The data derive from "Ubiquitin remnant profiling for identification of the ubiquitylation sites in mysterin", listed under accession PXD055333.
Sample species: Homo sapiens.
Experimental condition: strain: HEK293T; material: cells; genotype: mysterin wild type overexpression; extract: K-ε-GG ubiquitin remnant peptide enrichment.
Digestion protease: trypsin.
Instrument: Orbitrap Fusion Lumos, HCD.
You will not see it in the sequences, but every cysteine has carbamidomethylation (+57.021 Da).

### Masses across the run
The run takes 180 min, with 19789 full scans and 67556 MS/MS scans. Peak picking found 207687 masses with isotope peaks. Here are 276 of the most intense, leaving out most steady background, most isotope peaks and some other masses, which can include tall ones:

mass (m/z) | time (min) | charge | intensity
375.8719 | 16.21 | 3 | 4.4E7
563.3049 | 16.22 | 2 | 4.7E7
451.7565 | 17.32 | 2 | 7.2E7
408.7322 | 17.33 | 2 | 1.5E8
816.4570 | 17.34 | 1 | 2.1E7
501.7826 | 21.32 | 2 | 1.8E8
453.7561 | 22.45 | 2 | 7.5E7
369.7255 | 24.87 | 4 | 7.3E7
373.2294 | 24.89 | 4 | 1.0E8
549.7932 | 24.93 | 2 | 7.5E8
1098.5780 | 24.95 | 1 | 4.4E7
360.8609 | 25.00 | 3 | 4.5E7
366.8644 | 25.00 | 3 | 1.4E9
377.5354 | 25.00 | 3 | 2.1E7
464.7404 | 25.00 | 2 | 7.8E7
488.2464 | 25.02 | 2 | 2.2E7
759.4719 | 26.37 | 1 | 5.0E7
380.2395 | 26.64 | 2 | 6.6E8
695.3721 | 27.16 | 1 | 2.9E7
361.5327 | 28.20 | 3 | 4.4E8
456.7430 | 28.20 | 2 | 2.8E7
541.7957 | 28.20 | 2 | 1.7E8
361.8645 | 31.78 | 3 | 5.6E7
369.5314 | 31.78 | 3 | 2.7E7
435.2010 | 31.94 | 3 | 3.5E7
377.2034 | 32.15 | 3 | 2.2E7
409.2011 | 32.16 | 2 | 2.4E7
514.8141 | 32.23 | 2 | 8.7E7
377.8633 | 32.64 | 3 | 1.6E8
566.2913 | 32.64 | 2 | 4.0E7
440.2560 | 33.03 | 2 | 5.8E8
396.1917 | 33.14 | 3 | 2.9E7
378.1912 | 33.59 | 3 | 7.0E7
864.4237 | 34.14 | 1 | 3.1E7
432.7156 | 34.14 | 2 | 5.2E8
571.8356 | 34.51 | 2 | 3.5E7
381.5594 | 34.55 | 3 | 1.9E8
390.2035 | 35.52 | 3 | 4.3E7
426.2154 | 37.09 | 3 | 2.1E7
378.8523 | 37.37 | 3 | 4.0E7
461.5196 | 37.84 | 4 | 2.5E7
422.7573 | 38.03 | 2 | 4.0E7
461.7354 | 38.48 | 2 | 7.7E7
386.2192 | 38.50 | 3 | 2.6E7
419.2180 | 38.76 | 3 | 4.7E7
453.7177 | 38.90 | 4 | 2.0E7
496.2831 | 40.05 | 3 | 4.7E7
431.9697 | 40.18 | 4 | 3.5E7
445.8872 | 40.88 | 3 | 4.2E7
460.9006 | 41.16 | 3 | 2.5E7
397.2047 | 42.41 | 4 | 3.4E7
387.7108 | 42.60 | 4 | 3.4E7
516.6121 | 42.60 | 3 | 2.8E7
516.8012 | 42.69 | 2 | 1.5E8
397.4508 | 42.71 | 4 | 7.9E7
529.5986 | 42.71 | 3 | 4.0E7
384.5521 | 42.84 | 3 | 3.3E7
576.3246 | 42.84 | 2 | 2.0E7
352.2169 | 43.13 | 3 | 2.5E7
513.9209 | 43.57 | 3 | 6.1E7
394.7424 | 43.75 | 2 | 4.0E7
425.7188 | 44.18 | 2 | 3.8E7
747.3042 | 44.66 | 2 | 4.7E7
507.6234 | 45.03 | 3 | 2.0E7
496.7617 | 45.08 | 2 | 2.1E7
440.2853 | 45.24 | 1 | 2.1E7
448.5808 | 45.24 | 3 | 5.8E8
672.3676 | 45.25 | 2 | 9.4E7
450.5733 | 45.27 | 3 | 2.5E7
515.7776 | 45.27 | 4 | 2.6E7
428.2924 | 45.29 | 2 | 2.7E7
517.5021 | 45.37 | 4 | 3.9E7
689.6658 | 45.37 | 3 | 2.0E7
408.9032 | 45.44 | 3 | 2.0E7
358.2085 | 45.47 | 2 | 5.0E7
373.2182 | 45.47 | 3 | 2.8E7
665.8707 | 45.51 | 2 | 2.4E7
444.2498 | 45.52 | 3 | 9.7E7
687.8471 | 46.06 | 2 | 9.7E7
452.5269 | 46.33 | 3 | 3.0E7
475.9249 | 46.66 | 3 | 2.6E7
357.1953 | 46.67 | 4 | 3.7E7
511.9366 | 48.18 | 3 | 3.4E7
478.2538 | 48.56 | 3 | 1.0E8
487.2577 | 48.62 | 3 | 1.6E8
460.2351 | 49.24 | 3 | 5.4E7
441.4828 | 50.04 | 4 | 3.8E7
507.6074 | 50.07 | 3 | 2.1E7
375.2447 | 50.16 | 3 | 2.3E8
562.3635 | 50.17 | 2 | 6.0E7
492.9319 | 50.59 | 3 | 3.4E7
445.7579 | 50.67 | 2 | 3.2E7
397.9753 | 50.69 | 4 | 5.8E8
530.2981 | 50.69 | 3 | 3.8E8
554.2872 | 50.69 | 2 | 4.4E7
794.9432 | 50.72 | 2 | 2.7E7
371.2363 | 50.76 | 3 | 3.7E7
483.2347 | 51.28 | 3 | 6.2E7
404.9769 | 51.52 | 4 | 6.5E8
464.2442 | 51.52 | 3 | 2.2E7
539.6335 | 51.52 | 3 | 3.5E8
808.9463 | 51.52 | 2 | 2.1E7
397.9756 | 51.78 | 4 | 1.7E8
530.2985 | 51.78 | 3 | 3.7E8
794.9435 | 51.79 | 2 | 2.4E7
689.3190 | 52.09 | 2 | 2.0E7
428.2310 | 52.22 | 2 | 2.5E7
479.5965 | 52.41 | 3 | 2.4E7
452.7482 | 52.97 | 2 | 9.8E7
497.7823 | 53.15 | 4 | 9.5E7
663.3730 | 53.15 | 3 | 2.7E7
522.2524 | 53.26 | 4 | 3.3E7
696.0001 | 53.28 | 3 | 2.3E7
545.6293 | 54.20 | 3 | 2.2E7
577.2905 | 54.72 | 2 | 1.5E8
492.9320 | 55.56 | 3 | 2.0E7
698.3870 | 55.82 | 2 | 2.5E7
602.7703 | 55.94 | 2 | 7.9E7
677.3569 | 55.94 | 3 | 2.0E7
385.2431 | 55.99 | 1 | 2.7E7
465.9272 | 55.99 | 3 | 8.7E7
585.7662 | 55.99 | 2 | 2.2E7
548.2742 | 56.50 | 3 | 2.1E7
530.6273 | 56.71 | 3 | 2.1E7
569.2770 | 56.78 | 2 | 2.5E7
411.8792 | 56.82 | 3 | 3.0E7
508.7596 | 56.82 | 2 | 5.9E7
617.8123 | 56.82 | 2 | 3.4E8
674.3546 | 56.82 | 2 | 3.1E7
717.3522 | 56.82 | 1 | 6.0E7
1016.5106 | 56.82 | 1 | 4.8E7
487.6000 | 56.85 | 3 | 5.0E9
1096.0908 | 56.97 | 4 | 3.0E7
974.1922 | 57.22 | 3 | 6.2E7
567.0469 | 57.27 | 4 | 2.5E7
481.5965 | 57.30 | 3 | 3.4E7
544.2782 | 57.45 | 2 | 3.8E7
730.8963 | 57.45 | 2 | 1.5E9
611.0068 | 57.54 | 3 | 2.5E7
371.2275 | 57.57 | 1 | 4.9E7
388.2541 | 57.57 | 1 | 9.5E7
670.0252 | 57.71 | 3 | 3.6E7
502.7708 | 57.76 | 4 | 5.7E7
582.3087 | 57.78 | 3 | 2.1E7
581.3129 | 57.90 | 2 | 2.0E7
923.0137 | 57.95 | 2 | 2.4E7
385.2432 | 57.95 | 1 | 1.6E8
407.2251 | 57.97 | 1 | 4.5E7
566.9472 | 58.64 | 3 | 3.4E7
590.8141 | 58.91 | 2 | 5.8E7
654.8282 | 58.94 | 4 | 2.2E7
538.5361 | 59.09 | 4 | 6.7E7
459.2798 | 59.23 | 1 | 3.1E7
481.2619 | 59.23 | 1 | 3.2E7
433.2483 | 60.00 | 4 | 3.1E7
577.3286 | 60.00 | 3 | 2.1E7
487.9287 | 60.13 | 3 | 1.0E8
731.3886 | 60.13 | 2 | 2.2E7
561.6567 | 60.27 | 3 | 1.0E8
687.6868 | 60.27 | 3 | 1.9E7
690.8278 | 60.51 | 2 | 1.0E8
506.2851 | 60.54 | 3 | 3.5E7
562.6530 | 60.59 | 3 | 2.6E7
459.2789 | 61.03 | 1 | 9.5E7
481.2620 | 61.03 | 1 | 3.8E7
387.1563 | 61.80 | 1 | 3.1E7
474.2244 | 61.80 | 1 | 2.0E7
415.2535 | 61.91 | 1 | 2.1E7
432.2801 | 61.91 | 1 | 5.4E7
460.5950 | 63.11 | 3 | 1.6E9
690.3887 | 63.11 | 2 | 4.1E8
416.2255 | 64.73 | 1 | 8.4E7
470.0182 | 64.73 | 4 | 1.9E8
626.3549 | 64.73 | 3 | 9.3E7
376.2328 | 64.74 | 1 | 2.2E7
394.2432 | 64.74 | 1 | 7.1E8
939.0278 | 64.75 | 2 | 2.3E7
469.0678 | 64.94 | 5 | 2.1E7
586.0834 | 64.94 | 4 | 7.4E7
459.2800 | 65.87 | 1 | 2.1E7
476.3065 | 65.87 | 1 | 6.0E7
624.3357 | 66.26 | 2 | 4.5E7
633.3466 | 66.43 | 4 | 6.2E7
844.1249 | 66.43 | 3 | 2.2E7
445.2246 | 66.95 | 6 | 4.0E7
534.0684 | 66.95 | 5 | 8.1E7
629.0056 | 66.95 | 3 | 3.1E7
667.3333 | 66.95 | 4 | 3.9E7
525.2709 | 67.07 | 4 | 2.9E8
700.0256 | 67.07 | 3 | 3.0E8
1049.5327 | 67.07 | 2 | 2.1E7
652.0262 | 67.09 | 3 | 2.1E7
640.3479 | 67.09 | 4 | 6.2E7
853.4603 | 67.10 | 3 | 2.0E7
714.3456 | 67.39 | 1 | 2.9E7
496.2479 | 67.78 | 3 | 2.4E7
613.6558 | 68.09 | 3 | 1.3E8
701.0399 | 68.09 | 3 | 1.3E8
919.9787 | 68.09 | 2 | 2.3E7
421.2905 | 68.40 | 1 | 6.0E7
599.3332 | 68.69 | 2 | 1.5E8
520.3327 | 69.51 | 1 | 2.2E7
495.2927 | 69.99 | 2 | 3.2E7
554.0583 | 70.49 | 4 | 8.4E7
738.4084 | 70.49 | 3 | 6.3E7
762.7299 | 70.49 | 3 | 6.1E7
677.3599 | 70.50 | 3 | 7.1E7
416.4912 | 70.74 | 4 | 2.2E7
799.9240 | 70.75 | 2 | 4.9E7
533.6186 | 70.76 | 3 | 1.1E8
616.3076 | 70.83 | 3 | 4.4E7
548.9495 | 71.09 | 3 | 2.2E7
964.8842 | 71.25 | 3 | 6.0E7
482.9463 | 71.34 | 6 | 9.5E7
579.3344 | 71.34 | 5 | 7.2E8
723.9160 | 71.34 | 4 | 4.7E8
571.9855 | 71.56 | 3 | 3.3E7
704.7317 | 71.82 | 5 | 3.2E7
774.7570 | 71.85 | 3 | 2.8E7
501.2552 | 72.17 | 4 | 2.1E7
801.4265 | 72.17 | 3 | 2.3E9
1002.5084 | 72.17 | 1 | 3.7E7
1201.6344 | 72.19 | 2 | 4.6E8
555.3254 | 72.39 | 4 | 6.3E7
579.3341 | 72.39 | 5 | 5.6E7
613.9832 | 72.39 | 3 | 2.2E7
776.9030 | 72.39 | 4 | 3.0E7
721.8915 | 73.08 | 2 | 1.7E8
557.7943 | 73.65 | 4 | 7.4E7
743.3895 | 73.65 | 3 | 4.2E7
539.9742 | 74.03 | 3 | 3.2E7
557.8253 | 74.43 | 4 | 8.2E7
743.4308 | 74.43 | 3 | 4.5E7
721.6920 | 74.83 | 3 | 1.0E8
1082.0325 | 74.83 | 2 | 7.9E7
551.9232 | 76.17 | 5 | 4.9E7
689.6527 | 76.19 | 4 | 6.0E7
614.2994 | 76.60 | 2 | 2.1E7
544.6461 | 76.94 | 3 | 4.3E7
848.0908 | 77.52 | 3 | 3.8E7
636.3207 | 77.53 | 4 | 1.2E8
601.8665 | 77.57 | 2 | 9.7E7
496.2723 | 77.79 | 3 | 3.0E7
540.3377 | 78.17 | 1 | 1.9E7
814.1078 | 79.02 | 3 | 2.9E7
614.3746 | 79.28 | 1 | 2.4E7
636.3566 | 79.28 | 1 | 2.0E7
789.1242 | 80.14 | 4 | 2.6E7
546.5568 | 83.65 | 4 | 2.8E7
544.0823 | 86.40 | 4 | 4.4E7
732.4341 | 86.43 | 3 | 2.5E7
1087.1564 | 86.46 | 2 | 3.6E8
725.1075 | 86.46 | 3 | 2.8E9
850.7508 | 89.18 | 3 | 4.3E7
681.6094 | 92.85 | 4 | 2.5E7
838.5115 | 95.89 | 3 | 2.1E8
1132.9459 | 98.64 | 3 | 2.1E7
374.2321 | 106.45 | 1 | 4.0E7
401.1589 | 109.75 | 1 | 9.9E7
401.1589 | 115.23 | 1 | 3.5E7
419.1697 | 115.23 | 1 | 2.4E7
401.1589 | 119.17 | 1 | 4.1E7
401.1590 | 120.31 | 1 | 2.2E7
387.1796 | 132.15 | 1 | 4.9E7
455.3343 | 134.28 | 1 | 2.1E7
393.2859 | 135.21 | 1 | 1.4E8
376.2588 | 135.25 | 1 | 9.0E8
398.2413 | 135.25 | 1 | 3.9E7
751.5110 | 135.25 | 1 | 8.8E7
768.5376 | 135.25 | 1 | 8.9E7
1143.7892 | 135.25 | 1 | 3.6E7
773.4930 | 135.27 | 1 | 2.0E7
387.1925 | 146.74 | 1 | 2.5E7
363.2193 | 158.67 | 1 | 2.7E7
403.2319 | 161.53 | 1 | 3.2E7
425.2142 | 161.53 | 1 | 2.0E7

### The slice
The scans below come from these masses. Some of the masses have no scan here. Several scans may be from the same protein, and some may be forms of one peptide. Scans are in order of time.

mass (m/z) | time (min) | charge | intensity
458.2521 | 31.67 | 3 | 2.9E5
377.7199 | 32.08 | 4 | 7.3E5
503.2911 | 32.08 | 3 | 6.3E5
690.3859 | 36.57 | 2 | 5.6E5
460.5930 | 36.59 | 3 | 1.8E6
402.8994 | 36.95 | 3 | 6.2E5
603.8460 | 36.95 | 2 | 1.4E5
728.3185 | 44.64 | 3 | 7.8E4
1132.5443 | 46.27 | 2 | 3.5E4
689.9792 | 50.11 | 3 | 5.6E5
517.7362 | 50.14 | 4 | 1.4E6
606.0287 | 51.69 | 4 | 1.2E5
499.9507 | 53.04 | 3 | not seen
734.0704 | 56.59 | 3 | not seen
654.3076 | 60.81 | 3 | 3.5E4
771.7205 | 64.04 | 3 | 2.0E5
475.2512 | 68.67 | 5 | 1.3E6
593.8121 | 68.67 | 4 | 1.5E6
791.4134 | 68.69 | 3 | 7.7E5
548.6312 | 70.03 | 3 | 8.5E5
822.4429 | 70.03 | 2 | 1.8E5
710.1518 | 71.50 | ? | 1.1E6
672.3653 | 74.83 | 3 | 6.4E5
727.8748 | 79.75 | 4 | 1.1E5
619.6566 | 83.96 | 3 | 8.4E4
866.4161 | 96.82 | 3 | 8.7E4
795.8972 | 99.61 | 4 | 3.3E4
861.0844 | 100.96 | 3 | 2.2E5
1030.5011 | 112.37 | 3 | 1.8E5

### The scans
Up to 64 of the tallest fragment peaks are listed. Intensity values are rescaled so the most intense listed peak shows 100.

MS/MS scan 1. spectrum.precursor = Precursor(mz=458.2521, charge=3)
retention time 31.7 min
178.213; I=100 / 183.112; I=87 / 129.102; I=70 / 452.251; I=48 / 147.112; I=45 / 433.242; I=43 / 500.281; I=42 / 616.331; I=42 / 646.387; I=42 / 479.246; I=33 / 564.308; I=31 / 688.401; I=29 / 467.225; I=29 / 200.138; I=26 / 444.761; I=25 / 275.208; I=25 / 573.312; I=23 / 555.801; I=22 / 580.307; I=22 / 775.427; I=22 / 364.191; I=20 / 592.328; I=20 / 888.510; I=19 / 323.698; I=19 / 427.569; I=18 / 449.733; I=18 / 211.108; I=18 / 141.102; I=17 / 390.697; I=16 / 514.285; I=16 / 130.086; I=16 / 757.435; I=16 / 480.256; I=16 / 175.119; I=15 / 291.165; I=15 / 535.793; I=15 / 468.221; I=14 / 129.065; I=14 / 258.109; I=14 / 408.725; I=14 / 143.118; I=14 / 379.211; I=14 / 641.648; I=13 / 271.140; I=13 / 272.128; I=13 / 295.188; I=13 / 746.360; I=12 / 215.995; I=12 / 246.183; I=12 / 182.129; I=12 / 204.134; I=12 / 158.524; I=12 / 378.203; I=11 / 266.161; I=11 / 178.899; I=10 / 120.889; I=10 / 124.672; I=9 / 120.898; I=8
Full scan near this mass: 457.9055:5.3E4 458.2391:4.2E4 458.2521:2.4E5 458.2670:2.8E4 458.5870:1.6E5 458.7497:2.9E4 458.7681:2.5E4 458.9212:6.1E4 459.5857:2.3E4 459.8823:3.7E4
Potential peptides: {"QVEQLEK[+114.0429]EKK": "leaning", "QVEQLEKEK[+114.0429]K": "doubtful"}
The fragments leave the site open.
Peak identities under the best match: y_1 at 147.112, y_2 at 275.208, y_4 at 646.387, y_4^2 at 323.698, y_5 at 775.427, y_6 at 888.510, y_6^2 at 444.761, y_8^2 at 573.312, y_1-18 at 129.102, y_1-17 at 130.086, y_5-18^2 at 379.211, y_7-17^2 at 500.281, y_8-18^2 at 564.308, b_2-17 at 211.108, b_4-18 at 467.225, b_5-18 at 580.307, a_2 at 200.138, precursor-18^3 at 452.251

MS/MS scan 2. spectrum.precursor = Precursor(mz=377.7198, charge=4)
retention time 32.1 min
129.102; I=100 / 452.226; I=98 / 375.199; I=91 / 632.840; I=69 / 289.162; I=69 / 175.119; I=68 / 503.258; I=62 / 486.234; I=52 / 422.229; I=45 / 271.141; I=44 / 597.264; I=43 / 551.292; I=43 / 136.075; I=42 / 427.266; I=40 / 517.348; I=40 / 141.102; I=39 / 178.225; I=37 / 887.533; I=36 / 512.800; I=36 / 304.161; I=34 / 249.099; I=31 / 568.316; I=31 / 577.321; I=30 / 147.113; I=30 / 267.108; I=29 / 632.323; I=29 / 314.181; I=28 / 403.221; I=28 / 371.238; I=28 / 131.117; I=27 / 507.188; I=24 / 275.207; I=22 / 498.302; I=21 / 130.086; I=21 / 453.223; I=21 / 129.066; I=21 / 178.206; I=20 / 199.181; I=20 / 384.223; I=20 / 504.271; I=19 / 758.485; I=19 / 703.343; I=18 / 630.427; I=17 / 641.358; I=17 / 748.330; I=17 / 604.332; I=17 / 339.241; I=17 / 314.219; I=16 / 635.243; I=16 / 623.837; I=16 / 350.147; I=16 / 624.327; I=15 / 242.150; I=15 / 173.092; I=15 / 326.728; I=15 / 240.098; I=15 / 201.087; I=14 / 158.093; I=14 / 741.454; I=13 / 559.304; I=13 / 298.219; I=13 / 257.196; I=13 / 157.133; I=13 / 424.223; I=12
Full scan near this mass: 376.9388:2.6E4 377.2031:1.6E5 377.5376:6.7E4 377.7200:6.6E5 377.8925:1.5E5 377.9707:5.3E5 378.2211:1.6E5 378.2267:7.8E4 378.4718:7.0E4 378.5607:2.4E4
Potential peptides: {"ILQEHEQIK[+114.0429]KK": "fairly confident", "ILQEHEQIKK[+114.0429]K": "doubtful"}
The fragments leave the site open.
Peak identities under the best match: y_1 at 147.113, y_2 at 275.207, y_3 at 517.348, y_4 at 630.427, y_5 at 758.485, y_6 at 887.533, y_7^2 at 512.800, y_8^2 at 577.321, y_8^4 at 289.162, y_9^2 at 641.358, y_1-18 at 129.102, y_1-17 at 130.086, y_2-18 at 257.196, y_5-17 at 741.454, y_5-17^2 at 371.238, y_8-18^2 at 568.316, y_9-17^2 at 632.840, a_2 at 199.181

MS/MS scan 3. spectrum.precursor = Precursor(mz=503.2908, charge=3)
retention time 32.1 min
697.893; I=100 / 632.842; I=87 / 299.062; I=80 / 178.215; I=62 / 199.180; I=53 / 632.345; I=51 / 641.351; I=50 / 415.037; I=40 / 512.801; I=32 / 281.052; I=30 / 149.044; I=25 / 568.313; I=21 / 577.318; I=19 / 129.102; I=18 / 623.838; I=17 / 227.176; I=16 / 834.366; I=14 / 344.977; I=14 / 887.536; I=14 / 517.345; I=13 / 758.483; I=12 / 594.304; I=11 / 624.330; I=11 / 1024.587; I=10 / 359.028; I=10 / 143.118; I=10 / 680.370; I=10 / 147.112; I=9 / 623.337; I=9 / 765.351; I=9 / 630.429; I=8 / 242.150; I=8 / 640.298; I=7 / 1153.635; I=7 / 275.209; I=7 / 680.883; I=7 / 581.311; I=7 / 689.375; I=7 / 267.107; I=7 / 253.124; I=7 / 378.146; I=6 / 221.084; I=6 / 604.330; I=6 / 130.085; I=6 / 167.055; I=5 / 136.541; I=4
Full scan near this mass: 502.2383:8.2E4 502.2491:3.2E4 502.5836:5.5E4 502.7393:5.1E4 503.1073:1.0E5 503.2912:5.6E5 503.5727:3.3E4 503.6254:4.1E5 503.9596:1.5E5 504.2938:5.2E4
The same neutral mass as scan 2, at another charge and at about the same time. The peaks in common include that scan's y_2, y_3, y_4, y_5, y_6, y_7^2, y_8^2 and y_9^2.
Potential peptides: {"ILQEHEQIK[+114.0429]KK": "fairly confident", "ILQEHEQIKK[+114.0429]K": "doubtful"}
The fragments leave the site open.
Peak identities under the best match: y_1 at 147.112, y_2 at 275.209, y_3 at 517.345, y_4 at 630.429, y_5 at 758.483, y_6 at 887.536, y_7 at 1024.587, y_7^2 at 512.801, y_8 at 1153.635, y_8^2 at 577.318, y_9^2 at 641.351, y_10^2 at 697.893, b_2 at 227.176, y_1-18 at 129.102, y_1-17 at 130.085, y_8-18^2 at 568.313, y_9-18^2 at 632.345, y_9-17^2 at 632.842, y_10-17^2 at 689.375, a_2 at 199.180, internal LQ at 242.150

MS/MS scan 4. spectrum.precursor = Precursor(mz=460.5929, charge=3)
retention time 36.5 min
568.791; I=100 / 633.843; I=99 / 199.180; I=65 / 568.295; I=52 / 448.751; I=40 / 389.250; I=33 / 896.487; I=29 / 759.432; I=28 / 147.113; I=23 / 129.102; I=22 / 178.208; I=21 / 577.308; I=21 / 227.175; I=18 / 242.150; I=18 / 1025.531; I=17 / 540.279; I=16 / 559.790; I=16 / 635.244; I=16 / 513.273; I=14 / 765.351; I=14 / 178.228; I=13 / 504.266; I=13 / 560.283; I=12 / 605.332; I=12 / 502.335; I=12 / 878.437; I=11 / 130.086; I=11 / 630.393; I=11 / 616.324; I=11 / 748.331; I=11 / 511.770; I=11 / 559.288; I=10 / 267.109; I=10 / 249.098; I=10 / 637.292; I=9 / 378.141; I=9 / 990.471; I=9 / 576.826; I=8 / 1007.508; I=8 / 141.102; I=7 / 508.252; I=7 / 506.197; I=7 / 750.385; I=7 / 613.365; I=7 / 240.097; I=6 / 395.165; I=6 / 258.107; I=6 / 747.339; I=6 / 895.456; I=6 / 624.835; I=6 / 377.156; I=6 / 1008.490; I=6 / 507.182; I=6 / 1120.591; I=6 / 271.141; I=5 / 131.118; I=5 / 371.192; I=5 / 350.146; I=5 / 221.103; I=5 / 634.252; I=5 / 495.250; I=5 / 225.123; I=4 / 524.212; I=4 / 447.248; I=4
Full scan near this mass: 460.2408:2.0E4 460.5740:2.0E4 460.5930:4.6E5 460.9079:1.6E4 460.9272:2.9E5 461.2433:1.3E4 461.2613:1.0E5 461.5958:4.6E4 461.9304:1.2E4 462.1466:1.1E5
Relative to scan 2, this peptide measures about 128.09 Da lighter. Shared peaks include that scan's y_1. Moved by the same mass, divided by the ion's charge: that scan's y_3 to 389.250 (y_2 here), y_4 to 502.335 (y_3 here), y_5 to 630.393 (y_4 here), y_6 to 759.432 (y_5 here), y_7^2 to 448.751 (y_6^2 here).
Potential peptides: {"ILQEHEQIK[+114.0429]K": "confident"}
Peak identities: y_1 at 147.113, y_2 at 389.250, y_3 at 502.335, y_4 at 630.393, y_5 at 759.432, y_6 at 896.487, y_6^2 at 448.751, y_7 at 1025.531, y_7^2 at 513.273, y_9^2 at 633.843, b_2 at 227.175, b_7 at 878.437, y_1-18 at 129.102, y_1-17 at 130.086, y_4-17 at 613.365, y_7-18^2 at 504.266, y_8-18^2 at 568.295, y_8-17^2 at 568.791, y_9-18^2 at 624.835, a_2 at 199.180, internal QE-18 at 240.097, internal LQ at 242.150, internal EH-18 at 249.098, internal QE at 258.107, internal EH at 267.109, internal LQE at 371.192, internal QEH-18 at 377.156, internal QEH at 395.165, internal LQEH at 508.252, internal QEHE at 524.212

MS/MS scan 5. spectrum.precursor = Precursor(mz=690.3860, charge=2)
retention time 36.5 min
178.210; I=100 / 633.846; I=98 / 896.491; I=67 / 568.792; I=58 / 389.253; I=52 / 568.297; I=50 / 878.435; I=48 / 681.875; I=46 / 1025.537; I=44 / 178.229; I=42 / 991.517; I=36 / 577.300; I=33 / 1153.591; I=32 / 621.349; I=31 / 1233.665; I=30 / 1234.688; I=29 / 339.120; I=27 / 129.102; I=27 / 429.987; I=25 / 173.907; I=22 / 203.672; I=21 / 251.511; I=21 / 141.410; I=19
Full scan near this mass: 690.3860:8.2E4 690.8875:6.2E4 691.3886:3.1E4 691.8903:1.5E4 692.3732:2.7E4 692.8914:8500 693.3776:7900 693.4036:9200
The same neutral mass as scan 4, at another charge and at about the same time. The peaks in common include scan 4's b_7, y_2, y_6, y_7 and y_9^2.
Potential peptides: {"ILQEHEQIK[+114.0429]K": "fairly confident"}
Peak identities: y_2 at 389.253, y_6 at 896.491, y_7 at 1025.537, y_8 at 1153.591, y_8^2 at 577.300, y_9^2 at 633.846, b_7 at 878.435, b_8 at 991.517, b_9 at 1233.665, y_1-18 at 129.102, y_8-18^2 at 568.297, y_8-17^2 at 568.792, precursor-17^2 at 681.875

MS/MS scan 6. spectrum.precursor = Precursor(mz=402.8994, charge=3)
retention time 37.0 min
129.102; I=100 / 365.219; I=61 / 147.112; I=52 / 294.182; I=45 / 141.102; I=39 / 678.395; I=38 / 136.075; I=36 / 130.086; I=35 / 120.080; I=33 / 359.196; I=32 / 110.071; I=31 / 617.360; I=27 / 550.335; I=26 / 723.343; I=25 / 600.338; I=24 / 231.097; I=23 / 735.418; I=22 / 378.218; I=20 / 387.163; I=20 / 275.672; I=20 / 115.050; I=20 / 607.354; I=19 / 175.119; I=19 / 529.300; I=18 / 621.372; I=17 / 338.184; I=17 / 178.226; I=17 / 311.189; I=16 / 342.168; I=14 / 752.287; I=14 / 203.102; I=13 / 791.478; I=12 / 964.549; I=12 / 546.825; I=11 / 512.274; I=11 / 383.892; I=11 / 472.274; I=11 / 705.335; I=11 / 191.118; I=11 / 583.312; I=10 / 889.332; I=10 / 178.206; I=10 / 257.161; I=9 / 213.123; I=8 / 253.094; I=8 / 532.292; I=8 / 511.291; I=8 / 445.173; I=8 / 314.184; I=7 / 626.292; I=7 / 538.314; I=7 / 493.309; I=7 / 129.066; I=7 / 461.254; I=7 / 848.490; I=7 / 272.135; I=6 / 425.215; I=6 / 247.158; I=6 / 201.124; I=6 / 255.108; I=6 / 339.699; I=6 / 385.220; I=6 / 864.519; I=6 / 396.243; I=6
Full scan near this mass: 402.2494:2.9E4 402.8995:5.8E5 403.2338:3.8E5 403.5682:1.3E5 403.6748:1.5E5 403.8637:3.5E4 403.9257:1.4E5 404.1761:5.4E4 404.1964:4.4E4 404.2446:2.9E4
Potential peptides: {"KTELGAK[+114.0429]AFK": "confident"}
Peak identities: y_1 at 147.112, y_2 at 294.182, y_3 at 365.219, y_4 at 607.354, y_5 at 678.395, y_5^2 at 339.699, y_6 at 735.418, y_7 at 848.490, b_3 at 359.196, b_4 at 472.274, b_5 at 529.300, b_6 at 600.338, y_1-18 at 129.102, y_1-17 at 130.086, b_2-17 at 213.123, b_3-17 at 342.168, b_5-18 at 511.291, b_5-17 at 512.274, b_6-17 at 583.312, internal AK[+114.0429]A at 385.220, internal K[+114.0429]AF at 461.254, internal AK[+114.0429]AF at 532.292, imm. F at 120.080

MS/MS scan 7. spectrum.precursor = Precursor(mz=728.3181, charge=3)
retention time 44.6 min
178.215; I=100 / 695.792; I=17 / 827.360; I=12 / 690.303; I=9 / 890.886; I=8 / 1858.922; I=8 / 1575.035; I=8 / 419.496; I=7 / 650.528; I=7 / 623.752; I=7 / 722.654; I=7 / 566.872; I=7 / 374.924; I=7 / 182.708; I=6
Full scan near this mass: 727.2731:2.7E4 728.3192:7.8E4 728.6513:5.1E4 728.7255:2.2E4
Potential peptides: {"K[+114.0429]CQYVGNCSFAHSPEER": "tentative"}
Peak identities: y_12^2 at 695.792, y_15^2 at 890.886, b_13^2 at 827.360, precursor-17^3 at 722.654

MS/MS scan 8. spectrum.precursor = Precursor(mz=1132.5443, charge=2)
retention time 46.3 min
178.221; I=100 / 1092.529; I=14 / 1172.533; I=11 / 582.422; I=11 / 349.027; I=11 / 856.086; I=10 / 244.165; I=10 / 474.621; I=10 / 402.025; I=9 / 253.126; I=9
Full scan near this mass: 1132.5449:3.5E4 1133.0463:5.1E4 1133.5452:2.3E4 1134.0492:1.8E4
Potential peptides: {"IK[+114.0429]QHLENDPGSNEDTDIPK": "tentative"}
Peak identities: y_2 at 244.165, y_11 at 1172.533, b_8 at 1092.529

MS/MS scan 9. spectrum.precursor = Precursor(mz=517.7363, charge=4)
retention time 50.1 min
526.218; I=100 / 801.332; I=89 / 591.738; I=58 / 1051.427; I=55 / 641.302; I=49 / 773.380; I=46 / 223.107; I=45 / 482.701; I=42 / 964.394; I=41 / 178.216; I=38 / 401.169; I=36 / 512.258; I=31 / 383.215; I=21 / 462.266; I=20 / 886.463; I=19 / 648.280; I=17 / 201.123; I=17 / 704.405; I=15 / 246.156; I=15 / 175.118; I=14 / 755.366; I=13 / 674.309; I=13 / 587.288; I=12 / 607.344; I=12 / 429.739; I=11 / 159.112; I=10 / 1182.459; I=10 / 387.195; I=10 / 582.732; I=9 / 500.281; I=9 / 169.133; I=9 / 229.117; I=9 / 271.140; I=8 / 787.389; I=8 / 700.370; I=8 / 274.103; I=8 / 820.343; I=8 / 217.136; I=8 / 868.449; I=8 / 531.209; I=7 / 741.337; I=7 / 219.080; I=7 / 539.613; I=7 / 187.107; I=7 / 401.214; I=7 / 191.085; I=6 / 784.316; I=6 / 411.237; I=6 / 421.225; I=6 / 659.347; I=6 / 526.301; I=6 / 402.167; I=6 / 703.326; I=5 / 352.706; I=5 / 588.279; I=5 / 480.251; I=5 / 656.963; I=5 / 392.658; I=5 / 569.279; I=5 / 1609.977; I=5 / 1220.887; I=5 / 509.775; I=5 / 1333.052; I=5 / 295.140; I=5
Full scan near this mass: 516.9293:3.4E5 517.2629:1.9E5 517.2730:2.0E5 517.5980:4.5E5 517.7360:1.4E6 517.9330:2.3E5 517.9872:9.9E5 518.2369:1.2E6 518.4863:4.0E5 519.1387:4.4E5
Potential peptides: {"VSK[+114.0429]ASADLMSYCEEHAR": "confident"}
Peak identities: y_1 at 175.118, y_2 at 246.156, y_3 at 383.215, y_4 at 512.258, y_5 at 641.302, y_6 at 801.332, y_6^2 at 401.169, y_7 at 964.394, y_7^2 at 482.701, y_8 at 1051.427, y_8^2 at 526.218, y_9 at 1182.459, y_9^2 at 591.738, y_10^2 at 648.280, y_14^2 at 820.343, y_16^3 at 656.963, b_2 at 187.107, b_4 at 500.281, b_7 at 773.380, b_7^2 at 387.195, b_8 at 886.463, y_6-17^2 at 392.658, y_9-18^2 at 582.732, b_3-18 at 411.237, b_7-18 at 755.366, b_8-18 at 868.449, a_2 at 159.112, internal MS-28 at 191.085, internal DL-28 at 201.123, internal MS at 219.080, internal DL at 229.117, internal SAD at 274.103, internal SK[+114.0429]A at 401.214

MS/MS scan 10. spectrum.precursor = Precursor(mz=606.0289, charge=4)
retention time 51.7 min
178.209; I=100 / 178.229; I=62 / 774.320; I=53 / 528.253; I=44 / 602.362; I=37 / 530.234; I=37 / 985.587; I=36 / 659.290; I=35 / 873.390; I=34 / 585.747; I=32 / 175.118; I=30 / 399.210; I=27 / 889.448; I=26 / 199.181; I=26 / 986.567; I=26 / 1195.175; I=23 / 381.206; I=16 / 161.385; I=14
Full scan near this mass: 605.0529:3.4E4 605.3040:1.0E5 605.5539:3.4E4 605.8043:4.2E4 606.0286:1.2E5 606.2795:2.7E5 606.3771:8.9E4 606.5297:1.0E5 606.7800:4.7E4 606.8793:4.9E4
Potential peptides: {"K[+114.0429]LCFKENAEQGEVDMESHR": "tentative", "KLCFK[+114.0429]ENAEQGEVDMESHR": "tentative"}
The fragments leave the site open.
Peak identities under the best match: y_1 at 175.118, y_3 at 399.210, y_4 at 528.253, y_5 at 659.290, y_6 at 774.320, y_7 at 873.390, y_9^2 at 530.234, y_10-17^2 at 585.747

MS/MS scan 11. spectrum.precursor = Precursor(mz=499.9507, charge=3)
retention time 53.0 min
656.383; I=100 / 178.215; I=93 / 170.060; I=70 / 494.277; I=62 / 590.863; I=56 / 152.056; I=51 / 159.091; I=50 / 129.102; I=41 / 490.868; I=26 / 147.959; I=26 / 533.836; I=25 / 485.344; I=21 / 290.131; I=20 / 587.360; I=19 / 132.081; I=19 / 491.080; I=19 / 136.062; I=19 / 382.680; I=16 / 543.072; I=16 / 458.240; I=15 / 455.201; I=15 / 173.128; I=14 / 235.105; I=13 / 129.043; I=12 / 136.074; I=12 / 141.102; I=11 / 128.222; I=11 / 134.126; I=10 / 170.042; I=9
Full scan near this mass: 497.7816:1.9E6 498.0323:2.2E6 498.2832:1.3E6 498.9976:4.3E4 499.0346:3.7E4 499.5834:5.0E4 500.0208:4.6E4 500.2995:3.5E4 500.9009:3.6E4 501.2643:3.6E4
Potential peptides: {"WMNIRPLPTK[+114.0429]K": "leaning", "WMNIRPLPTKK[+114.0429]": "doubtful"}
The fragments leave the site open.
Peak identities under the best match: y_4 at 587.360, y_8^2 at 533.836, y_9^2 at 590.863, y_10^2 at 656.383, y_1-18 at 129.102, a_2 at 290.131, precursor-17^3 at 494.277, imm. W at 159.091

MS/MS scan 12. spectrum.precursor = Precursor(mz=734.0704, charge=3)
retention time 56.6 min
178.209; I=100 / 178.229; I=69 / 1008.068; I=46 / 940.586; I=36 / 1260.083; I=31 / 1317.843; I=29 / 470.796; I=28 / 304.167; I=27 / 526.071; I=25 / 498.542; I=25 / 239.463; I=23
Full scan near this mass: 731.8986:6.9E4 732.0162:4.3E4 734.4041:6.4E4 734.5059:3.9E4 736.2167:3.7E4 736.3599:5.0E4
Potential peptides: {"GQPVSDAK[+114.0429]VYTPSISKPLAK": "tentative"}
Peak identities: y_9 at 940.586, y_9^2 at 470.796, y_18^2 at 1008.068

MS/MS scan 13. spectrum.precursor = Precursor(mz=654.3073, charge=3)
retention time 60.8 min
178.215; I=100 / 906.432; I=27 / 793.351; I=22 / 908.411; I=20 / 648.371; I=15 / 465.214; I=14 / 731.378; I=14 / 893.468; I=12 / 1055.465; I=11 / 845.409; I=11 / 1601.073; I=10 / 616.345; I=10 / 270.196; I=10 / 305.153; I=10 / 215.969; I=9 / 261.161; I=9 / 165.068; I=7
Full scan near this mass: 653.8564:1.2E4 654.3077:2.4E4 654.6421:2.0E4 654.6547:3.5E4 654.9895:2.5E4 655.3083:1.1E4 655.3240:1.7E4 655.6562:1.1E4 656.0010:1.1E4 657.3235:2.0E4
Potential peptides: {"K[+114.0429]TSDFNTFLAQEGCTK": "fairly confident"}
Peak identities: y_4 at 465.214, y_7 at 793.351, y_8 at 906.432, b_7 at 908.411, b_8 at 1055.465

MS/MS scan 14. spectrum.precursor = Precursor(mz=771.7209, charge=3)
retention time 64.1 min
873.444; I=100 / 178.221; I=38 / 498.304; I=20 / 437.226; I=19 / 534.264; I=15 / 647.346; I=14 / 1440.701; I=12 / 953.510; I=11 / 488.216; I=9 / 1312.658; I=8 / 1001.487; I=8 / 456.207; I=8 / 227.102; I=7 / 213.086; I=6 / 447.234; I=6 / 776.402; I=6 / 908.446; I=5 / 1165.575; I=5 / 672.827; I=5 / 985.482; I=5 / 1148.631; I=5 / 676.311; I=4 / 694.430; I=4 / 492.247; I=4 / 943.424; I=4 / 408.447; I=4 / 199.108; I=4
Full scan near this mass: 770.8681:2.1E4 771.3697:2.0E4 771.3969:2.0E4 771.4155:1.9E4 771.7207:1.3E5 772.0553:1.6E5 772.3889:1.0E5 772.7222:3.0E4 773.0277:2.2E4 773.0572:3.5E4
Potential peptides: {"VGVK[+114.0429]PVGSDPDFQPELSGAGSR": "fairly confident"}
Peak identities: y_5 at 447.234, y_6 at 534.264, y_7 at 647.346, y_8 at 776.402, y_9 at 873.444, y_9^2 at 437.226, y_10 at 1001.487, y_18^2 at 908.446, b_4 at 498.304, b_6 at 694.430, b_9 at 953.510, b_11 at 1165.575, b_12 at 1312.658, b_13 at 1440.701, y_10-18^2 at 492.247, internal PE-28 at 199.108, internal DP at 213.086, internal PE at 227.102, internal PVGSD at 456.207, internal PDFQ at 488.216

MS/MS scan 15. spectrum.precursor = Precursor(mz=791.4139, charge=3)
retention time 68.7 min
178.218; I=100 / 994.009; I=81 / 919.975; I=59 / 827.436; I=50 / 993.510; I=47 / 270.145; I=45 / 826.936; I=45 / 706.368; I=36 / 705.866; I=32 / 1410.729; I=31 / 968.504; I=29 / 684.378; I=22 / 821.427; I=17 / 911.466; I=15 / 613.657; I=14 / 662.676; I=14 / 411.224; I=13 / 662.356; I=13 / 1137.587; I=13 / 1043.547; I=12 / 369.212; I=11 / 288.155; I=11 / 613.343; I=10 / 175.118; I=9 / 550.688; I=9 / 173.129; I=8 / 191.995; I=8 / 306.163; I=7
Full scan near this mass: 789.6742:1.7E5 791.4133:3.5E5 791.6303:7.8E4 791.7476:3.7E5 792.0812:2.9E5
Potential peptides: {"VSTVFWK[+114.0429]SGNALFHASTLHR": "confident"}
Peak identities: y_1 at 175.118, y_5 at 613.343, y_6 at 684.378, y_7 at 821.427, y_7^2 at 411.224, y_8 at 968.504, y_12^2 at 662.356, y_13 at 1410.729, y_13^2 at 705.866, y_14^2 at 826.936, y_15^2 at 919.975, y_16^2 at 993.510, b_3 at 288.155, y_15-17^2 at 911.466, b_3-18 at 270.145, b_4-18 at 369.212, y_13^2 13C at 706.368, y_14^2 13C at 827.436, y_16^2 13C at 994.009

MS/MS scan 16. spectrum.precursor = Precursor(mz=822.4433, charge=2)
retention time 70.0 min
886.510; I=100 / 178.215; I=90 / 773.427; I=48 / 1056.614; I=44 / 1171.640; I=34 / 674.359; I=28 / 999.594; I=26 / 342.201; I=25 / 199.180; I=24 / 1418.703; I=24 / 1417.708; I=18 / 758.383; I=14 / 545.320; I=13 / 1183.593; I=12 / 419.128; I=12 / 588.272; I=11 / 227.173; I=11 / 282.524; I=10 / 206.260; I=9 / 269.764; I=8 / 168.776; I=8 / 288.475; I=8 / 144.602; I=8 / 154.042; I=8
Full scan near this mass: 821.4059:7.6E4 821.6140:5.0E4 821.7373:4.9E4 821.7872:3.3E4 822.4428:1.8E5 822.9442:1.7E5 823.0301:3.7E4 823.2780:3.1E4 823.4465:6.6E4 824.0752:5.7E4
Potential peptides: {"LLDMDGIIVEK[+114.0429]QR": "confident"}
Peak identities: y_3 at 545.320, y_4 at 674.359, y_5 at 773.427, y_6 at 886.510, y_7 at 999.594, y_8 at 1056.614, y_9 at 1171.640, y_11 at 1417.708, b_2 at 227.173, b_3 at 342.201, b_5 at 588.272, b_7 at 758.383, a_2 at 199.180, y_11 13C at 1418.703

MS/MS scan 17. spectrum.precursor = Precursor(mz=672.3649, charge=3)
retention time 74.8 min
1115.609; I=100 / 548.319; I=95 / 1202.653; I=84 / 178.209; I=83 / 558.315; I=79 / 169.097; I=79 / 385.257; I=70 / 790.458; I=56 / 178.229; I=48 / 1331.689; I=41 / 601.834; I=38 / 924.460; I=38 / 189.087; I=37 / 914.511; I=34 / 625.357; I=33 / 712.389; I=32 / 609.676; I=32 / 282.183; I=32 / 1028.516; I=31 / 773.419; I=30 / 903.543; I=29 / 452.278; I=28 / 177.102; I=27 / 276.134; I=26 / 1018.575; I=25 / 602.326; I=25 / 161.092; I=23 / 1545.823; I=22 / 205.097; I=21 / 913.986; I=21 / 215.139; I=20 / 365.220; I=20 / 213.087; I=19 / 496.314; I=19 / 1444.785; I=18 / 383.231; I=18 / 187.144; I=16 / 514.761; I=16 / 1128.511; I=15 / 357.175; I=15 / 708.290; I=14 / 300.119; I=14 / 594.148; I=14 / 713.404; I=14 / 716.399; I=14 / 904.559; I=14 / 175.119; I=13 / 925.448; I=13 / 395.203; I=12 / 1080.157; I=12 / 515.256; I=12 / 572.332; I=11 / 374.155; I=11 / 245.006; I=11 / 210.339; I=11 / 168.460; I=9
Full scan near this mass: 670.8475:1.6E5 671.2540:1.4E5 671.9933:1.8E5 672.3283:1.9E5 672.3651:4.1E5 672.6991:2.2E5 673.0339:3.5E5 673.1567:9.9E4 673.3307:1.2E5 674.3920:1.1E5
Potential peptides: {"STPAITLESPDIK[+114.0429]YPLR": "confident"}
Peak identities: y_1 at 175.119, y_3 at 385.257, y_4 at 548.319, y_5 at 790.458, y_6 at 903.543, y_6^2 at 452.278, y_7 at 1018.575, y_8 at 1115.609, y_8^2 at 558.315, y_9 at 1202.653, y_9^2 at 601.834, y_10 at 1331.689, y_11 at 1444.785, y_12 at 1545.823, y_12^2 at 773.419, y_15^3 at 609.676, b_2 at 189.087, b_4 at 357.175, a_2 at 161.092, internal PA at 169.097, internal IT-28 at 187.144, internal PD at 213.087, internal IT at 215.139, internal PAI at 282.183, internal SPD at 300.119, internal TPAI at 383.231, internal PAITL at 496.314, internal PAITLE at 625.357

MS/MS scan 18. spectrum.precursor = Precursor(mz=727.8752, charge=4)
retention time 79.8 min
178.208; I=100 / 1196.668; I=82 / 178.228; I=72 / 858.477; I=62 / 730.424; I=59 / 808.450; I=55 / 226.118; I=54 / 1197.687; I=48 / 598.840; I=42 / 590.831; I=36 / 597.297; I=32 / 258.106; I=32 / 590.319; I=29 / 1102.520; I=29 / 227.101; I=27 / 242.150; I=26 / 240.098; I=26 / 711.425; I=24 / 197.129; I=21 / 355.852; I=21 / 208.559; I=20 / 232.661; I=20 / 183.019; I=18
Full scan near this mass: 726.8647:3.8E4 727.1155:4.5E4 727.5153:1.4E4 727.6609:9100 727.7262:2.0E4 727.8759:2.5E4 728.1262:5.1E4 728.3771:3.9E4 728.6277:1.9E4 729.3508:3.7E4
Potential peptides: {"EQPEK[+114.0429]EPELQQYVPQLQNNTILR": "tentative"}
Peak identities: y_6 at 730.424, y_7 at 858.477, y_10 at 1196.668, y_10^2 at 598.840, b_2 at 258.106, y_10-17^2 at 590.319, b_2-18 at 240.098, internal QPEK[+114.0429] at 597.297

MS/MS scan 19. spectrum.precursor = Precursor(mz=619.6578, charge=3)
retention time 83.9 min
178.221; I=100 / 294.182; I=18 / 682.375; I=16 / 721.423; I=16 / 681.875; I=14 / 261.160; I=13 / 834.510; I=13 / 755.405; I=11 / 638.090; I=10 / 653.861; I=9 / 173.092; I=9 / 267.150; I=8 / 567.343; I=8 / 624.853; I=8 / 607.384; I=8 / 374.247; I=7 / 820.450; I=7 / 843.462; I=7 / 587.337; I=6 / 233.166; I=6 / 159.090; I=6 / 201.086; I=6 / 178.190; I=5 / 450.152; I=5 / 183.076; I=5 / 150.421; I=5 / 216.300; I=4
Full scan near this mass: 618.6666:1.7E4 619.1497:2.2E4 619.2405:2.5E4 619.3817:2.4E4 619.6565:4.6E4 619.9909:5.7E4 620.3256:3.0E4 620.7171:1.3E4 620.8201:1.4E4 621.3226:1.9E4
Potential peptides: {"EAFFGGN[+0.9840]GK[+114.0429]INLTVFK": "fairly confident"}
Peak identities: y_2 at 294.182, y_5 at 607.384, y_6 at 721.423, y_7 at 834.510, y_9^2 at 567.343, y_10^2 at 624.853, y_12^2 at 681.875, y_13^2 at 755.405, b_2 at 201.086, b_2-18 at 183.076, a_2 at 173.092, y_12^2 13C at 682.375

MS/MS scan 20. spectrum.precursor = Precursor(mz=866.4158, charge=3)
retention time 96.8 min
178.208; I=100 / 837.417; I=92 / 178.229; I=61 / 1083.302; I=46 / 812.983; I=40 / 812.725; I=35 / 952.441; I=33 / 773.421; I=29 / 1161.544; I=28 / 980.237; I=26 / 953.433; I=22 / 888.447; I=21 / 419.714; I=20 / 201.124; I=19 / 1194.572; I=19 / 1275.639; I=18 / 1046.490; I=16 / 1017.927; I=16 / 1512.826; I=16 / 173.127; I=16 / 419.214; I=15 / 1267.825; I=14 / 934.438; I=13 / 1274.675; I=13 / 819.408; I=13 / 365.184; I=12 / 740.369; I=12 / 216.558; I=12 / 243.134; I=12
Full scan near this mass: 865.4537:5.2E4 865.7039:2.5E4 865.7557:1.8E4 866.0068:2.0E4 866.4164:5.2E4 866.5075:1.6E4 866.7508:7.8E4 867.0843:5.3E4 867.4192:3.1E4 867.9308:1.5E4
Potential peptides: {"AFK[+114.0429]DIDIEDLEELDPDFIM[+15.9949]AK": "fairly confident"}
Peak identities: y_3 at 365.184, y_6 at 740.369, y_7 at 837.417, y_7^2 at 419.214, y_8 at 952.441, y_10 at 1194.572, b_9 at 1161.544, y_2-17 at 201.124, y_7-64 at 773.421, y_7-18 at 819.408, y_8-64 at 888.447, y_8-18 at 934.438

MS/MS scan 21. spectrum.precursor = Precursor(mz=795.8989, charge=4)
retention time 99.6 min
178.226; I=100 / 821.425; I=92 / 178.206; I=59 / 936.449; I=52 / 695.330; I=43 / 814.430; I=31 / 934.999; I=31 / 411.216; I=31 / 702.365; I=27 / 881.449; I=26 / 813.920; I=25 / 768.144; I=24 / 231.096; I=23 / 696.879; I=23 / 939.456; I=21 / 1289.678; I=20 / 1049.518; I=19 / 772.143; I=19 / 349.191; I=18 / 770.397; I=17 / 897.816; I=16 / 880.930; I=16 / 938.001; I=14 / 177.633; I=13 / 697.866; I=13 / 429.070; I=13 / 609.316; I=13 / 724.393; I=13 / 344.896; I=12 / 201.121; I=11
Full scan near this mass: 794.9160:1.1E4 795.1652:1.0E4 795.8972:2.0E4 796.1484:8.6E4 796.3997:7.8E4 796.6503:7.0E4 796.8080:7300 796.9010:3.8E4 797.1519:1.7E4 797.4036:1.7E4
Potential peptides: {"TELGAK[+114.0429]AFKDIDIEDLEELDPDFIMAK": "tentative", "TELGAKAFK[+114.0429]DIDIEDLEELDPDFIMAK": "doubtful"}
The fragments leave the site open.
Peak identities under the best match: y_3 at 349.191, y_7 at 821.425, y_7^2 at 411.216, y_8 at 936.449, y_9 at 1049.518, b_2 at 231.096, b_12^2 at 702.365, b_15^2 at 880.930, y_2-17 at 201.121, b_14-18^2 at 814.430

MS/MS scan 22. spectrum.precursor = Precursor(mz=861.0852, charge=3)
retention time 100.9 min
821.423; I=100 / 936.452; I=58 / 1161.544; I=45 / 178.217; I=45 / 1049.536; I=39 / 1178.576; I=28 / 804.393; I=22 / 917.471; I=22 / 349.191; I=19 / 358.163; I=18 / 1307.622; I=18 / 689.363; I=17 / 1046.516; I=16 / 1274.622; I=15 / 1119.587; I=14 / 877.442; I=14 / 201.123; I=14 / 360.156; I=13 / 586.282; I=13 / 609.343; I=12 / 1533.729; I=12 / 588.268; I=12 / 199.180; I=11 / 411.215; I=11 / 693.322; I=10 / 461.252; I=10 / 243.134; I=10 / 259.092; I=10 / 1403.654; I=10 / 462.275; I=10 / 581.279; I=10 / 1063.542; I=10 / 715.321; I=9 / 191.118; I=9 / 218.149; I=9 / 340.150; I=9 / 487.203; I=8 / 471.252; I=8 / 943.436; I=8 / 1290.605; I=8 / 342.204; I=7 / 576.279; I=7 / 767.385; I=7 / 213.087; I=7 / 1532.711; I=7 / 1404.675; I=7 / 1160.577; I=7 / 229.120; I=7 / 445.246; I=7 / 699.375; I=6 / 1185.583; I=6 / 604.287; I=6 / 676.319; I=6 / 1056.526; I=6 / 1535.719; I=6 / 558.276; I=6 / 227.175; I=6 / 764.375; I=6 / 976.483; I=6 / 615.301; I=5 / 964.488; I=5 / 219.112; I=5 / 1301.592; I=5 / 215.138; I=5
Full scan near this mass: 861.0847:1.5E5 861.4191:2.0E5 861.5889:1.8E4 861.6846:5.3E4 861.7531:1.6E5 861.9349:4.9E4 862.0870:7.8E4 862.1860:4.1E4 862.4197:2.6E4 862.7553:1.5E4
Against scan 20, the neutral mass is about 15.99 Da lighter. Recurring here: that scan's b_9. Moved by the same mass, divided by the ion's charge: scan 20's y_3 to 349.191, y_7 to 821.423, y_7^2 to 411.215, y_8 to 936.452, y_10 to 1178.576.
Potential peptides: {"AFK[+114.0429]DIDIEDLEELDPDFIMAK": "confident"}
Peak identities: y_2 at 218.149, y_3 at 349.191, y_4 at 462.275, y_5 at 609.343, y_7 at 821.423, y_7^2 at 411.215, y_8 at 936.452, y_9 at 1049.536, y_10 at 1178.576, y_11 at 1307.622, y_13 at 1535.719, b_2 at 219.112, b_3 at 461.252, b_4 at 576.279, b_5 at 689.363, b_6 at 804.393, b_7 at 917.471, b_8 at 1046.516, b_9 at 1161.544, b_9^2 at 581.279, b_10 at 1274.622, b_11 at 1403.654, b_12 at 1532.711, y_2-17 at 201.123, y_4-17 at 445.246, y_10-18 at 1160.577, y_11-17 at 1290.605, a_2 at 191.118, internal DP at 213.087, internal IE-28 at 215.138, internal DI at 229.120, internal IE at 243.134, internal EE at 259.092, internal DIE-18 at 340.150, internal IDI at 342.204, internal DIE at 358.163, internal PDF at 360.156, internal EDLE at 487.203, internal K[+114.0429]DID at 586.282

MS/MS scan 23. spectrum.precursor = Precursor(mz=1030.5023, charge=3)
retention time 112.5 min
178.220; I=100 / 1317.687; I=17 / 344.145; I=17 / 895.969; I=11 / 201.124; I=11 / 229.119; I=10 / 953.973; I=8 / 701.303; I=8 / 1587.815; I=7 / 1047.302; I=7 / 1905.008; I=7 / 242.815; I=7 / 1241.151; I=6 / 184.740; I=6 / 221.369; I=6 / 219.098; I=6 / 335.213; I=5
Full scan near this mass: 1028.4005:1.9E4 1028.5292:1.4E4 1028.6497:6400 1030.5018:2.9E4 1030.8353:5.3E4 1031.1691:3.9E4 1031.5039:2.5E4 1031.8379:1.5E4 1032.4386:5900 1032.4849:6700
Potential peptides: {"DIDIEDLEELDPDFIMAK[+114.0429]QVEQLEK": "tentative"}
Peak identities: y_10 at 1317.687, b_2 at 229.119, b_3 at 344.145, b_6 at 701.303, a_2 at 201.124

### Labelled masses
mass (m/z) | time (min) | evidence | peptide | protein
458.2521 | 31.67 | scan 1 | QVEQLEK[+114.0429]EKK (site uncertain) | EIF3A
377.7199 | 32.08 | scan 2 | ILQEHEQIK[+114.0429]KK (site uncertain) | EIF3A
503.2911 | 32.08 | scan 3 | ILQEHEQIK[+114.0429]KK (site uncertain) | EIF3A
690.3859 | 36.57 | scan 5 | ILQEHEQIK[+114.0429]K | EIF3A
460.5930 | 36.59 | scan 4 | ILQEHEQIK[+114.0429]K | EIF3A
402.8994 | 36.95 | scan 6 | KTELGAK[+114.0429]AFK | EIF3A
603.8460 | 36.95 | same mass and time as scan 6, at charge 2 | KTELGAK[+114.0429]AFK | EIF3A
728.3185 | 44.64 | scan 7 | K[+114.0429]CQYVGNCSFAHSPEER (uncertain) | ZC3H7A (or a close relative), if the peptide is right
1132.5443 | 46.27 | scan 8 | IK[+114.0429]QHLENDPGSNEDTDIPK (uncertain) | TXNL1, if the peptide is right
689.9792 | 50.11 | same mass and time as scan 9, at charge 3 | VSK[+114.0429]ASADLMSYCEEHAR | GNG12
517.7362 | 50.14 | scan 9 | VSK[+114.0429]ASADLMSYCEEHAR | GNG12
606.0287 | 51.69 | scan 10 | K[+114.0429]LCFKENAEQGEVDMESHR (site uncertain) | CD99
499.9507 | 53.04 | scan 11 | WMNIRPLPTK[+114.0429]K (site uncertain) | ZC3H7A
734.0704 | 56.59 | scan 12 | GQPVSDAK[+114.0429]VYTPSISKPLAK (uncertain) | CDKAL1, if the peptide is right
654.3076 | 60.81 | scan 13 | K[+114.0429]TSDFNTFLAQEGCTK | CHORDC1
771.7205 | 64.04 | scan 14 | VGVK[+114.0429]PVGSDPDFQPELSGAGSR | TXNL1
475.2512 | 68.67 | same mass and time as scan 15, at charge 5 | VSTVFWK[+114.0429]SGNALFHASTLHR | EIF3A
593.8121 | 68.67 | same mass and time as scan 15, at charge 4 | VSTVFWK[+114.0429]SGNALFHASTLHR | EIF3A
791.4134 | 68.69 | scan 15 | VSTVFWK[+114.0429]SGNALFHASTLHR | EIF3A
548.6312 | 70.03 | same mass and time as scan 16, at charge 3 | LLDMDGIIVEK[+114.0429]QR | EIF3A
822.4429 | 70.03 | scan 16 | LLDMDGIIVEK[+114.0429]QR | EIF3A
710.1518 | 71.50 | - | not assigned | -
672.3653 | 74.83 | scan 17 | STPAITLESPDIK[+114.0429]YPLR | CYB5R3
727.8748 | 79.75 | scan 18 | EQPEK[+114.0429]EPELQQYVPQLQNNTILR (uncertain) | EIF3A, if the peptide is right
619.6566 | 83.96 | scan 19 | EAFFGGN[+0.9840]GK[+114.0429]INLTVFK | ZC3H7A
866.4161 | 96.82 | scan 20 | AFK[+114.0429]DIDIEDLEELDPDFIM[+15.9949]AK | EIF3A
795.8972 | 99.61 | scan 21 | TELGAK[+114.0429]AFKDIDIEDLEELDPDFIMAK (site uncertain) | EIF3A
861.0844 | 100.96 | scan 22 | AFK[+114.0429]DIDIEDLEELDPDFIMAK | EIF3A
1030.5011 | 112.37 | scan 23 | DIDIEDLEELDPDFIMAK[+114.0429]QVEQLEK (uncertain) | EIF3A, if the peptide is right

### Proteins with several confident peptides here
- Scans 1, 2, 3, 4, 5, 6, 15, 16, 20, 21 and 22: 8 peptides of Eukaryotic translation initiation factor 3 subunit A (EIF3A, Q14152). These scans cover residues 279-298, 341-353, 624-634 and 645-682 of its 1382 residues. Scans 18 and 23 may belong here too.
- Scans 11 and 19: 2 peptides of Zinc finger CCCH domain-containing protein 7A (ZC3H7A, Q8IWR0). These scans cover residues 544-559 and 756-766 of its 971 residues. Scan 7 may belong here too.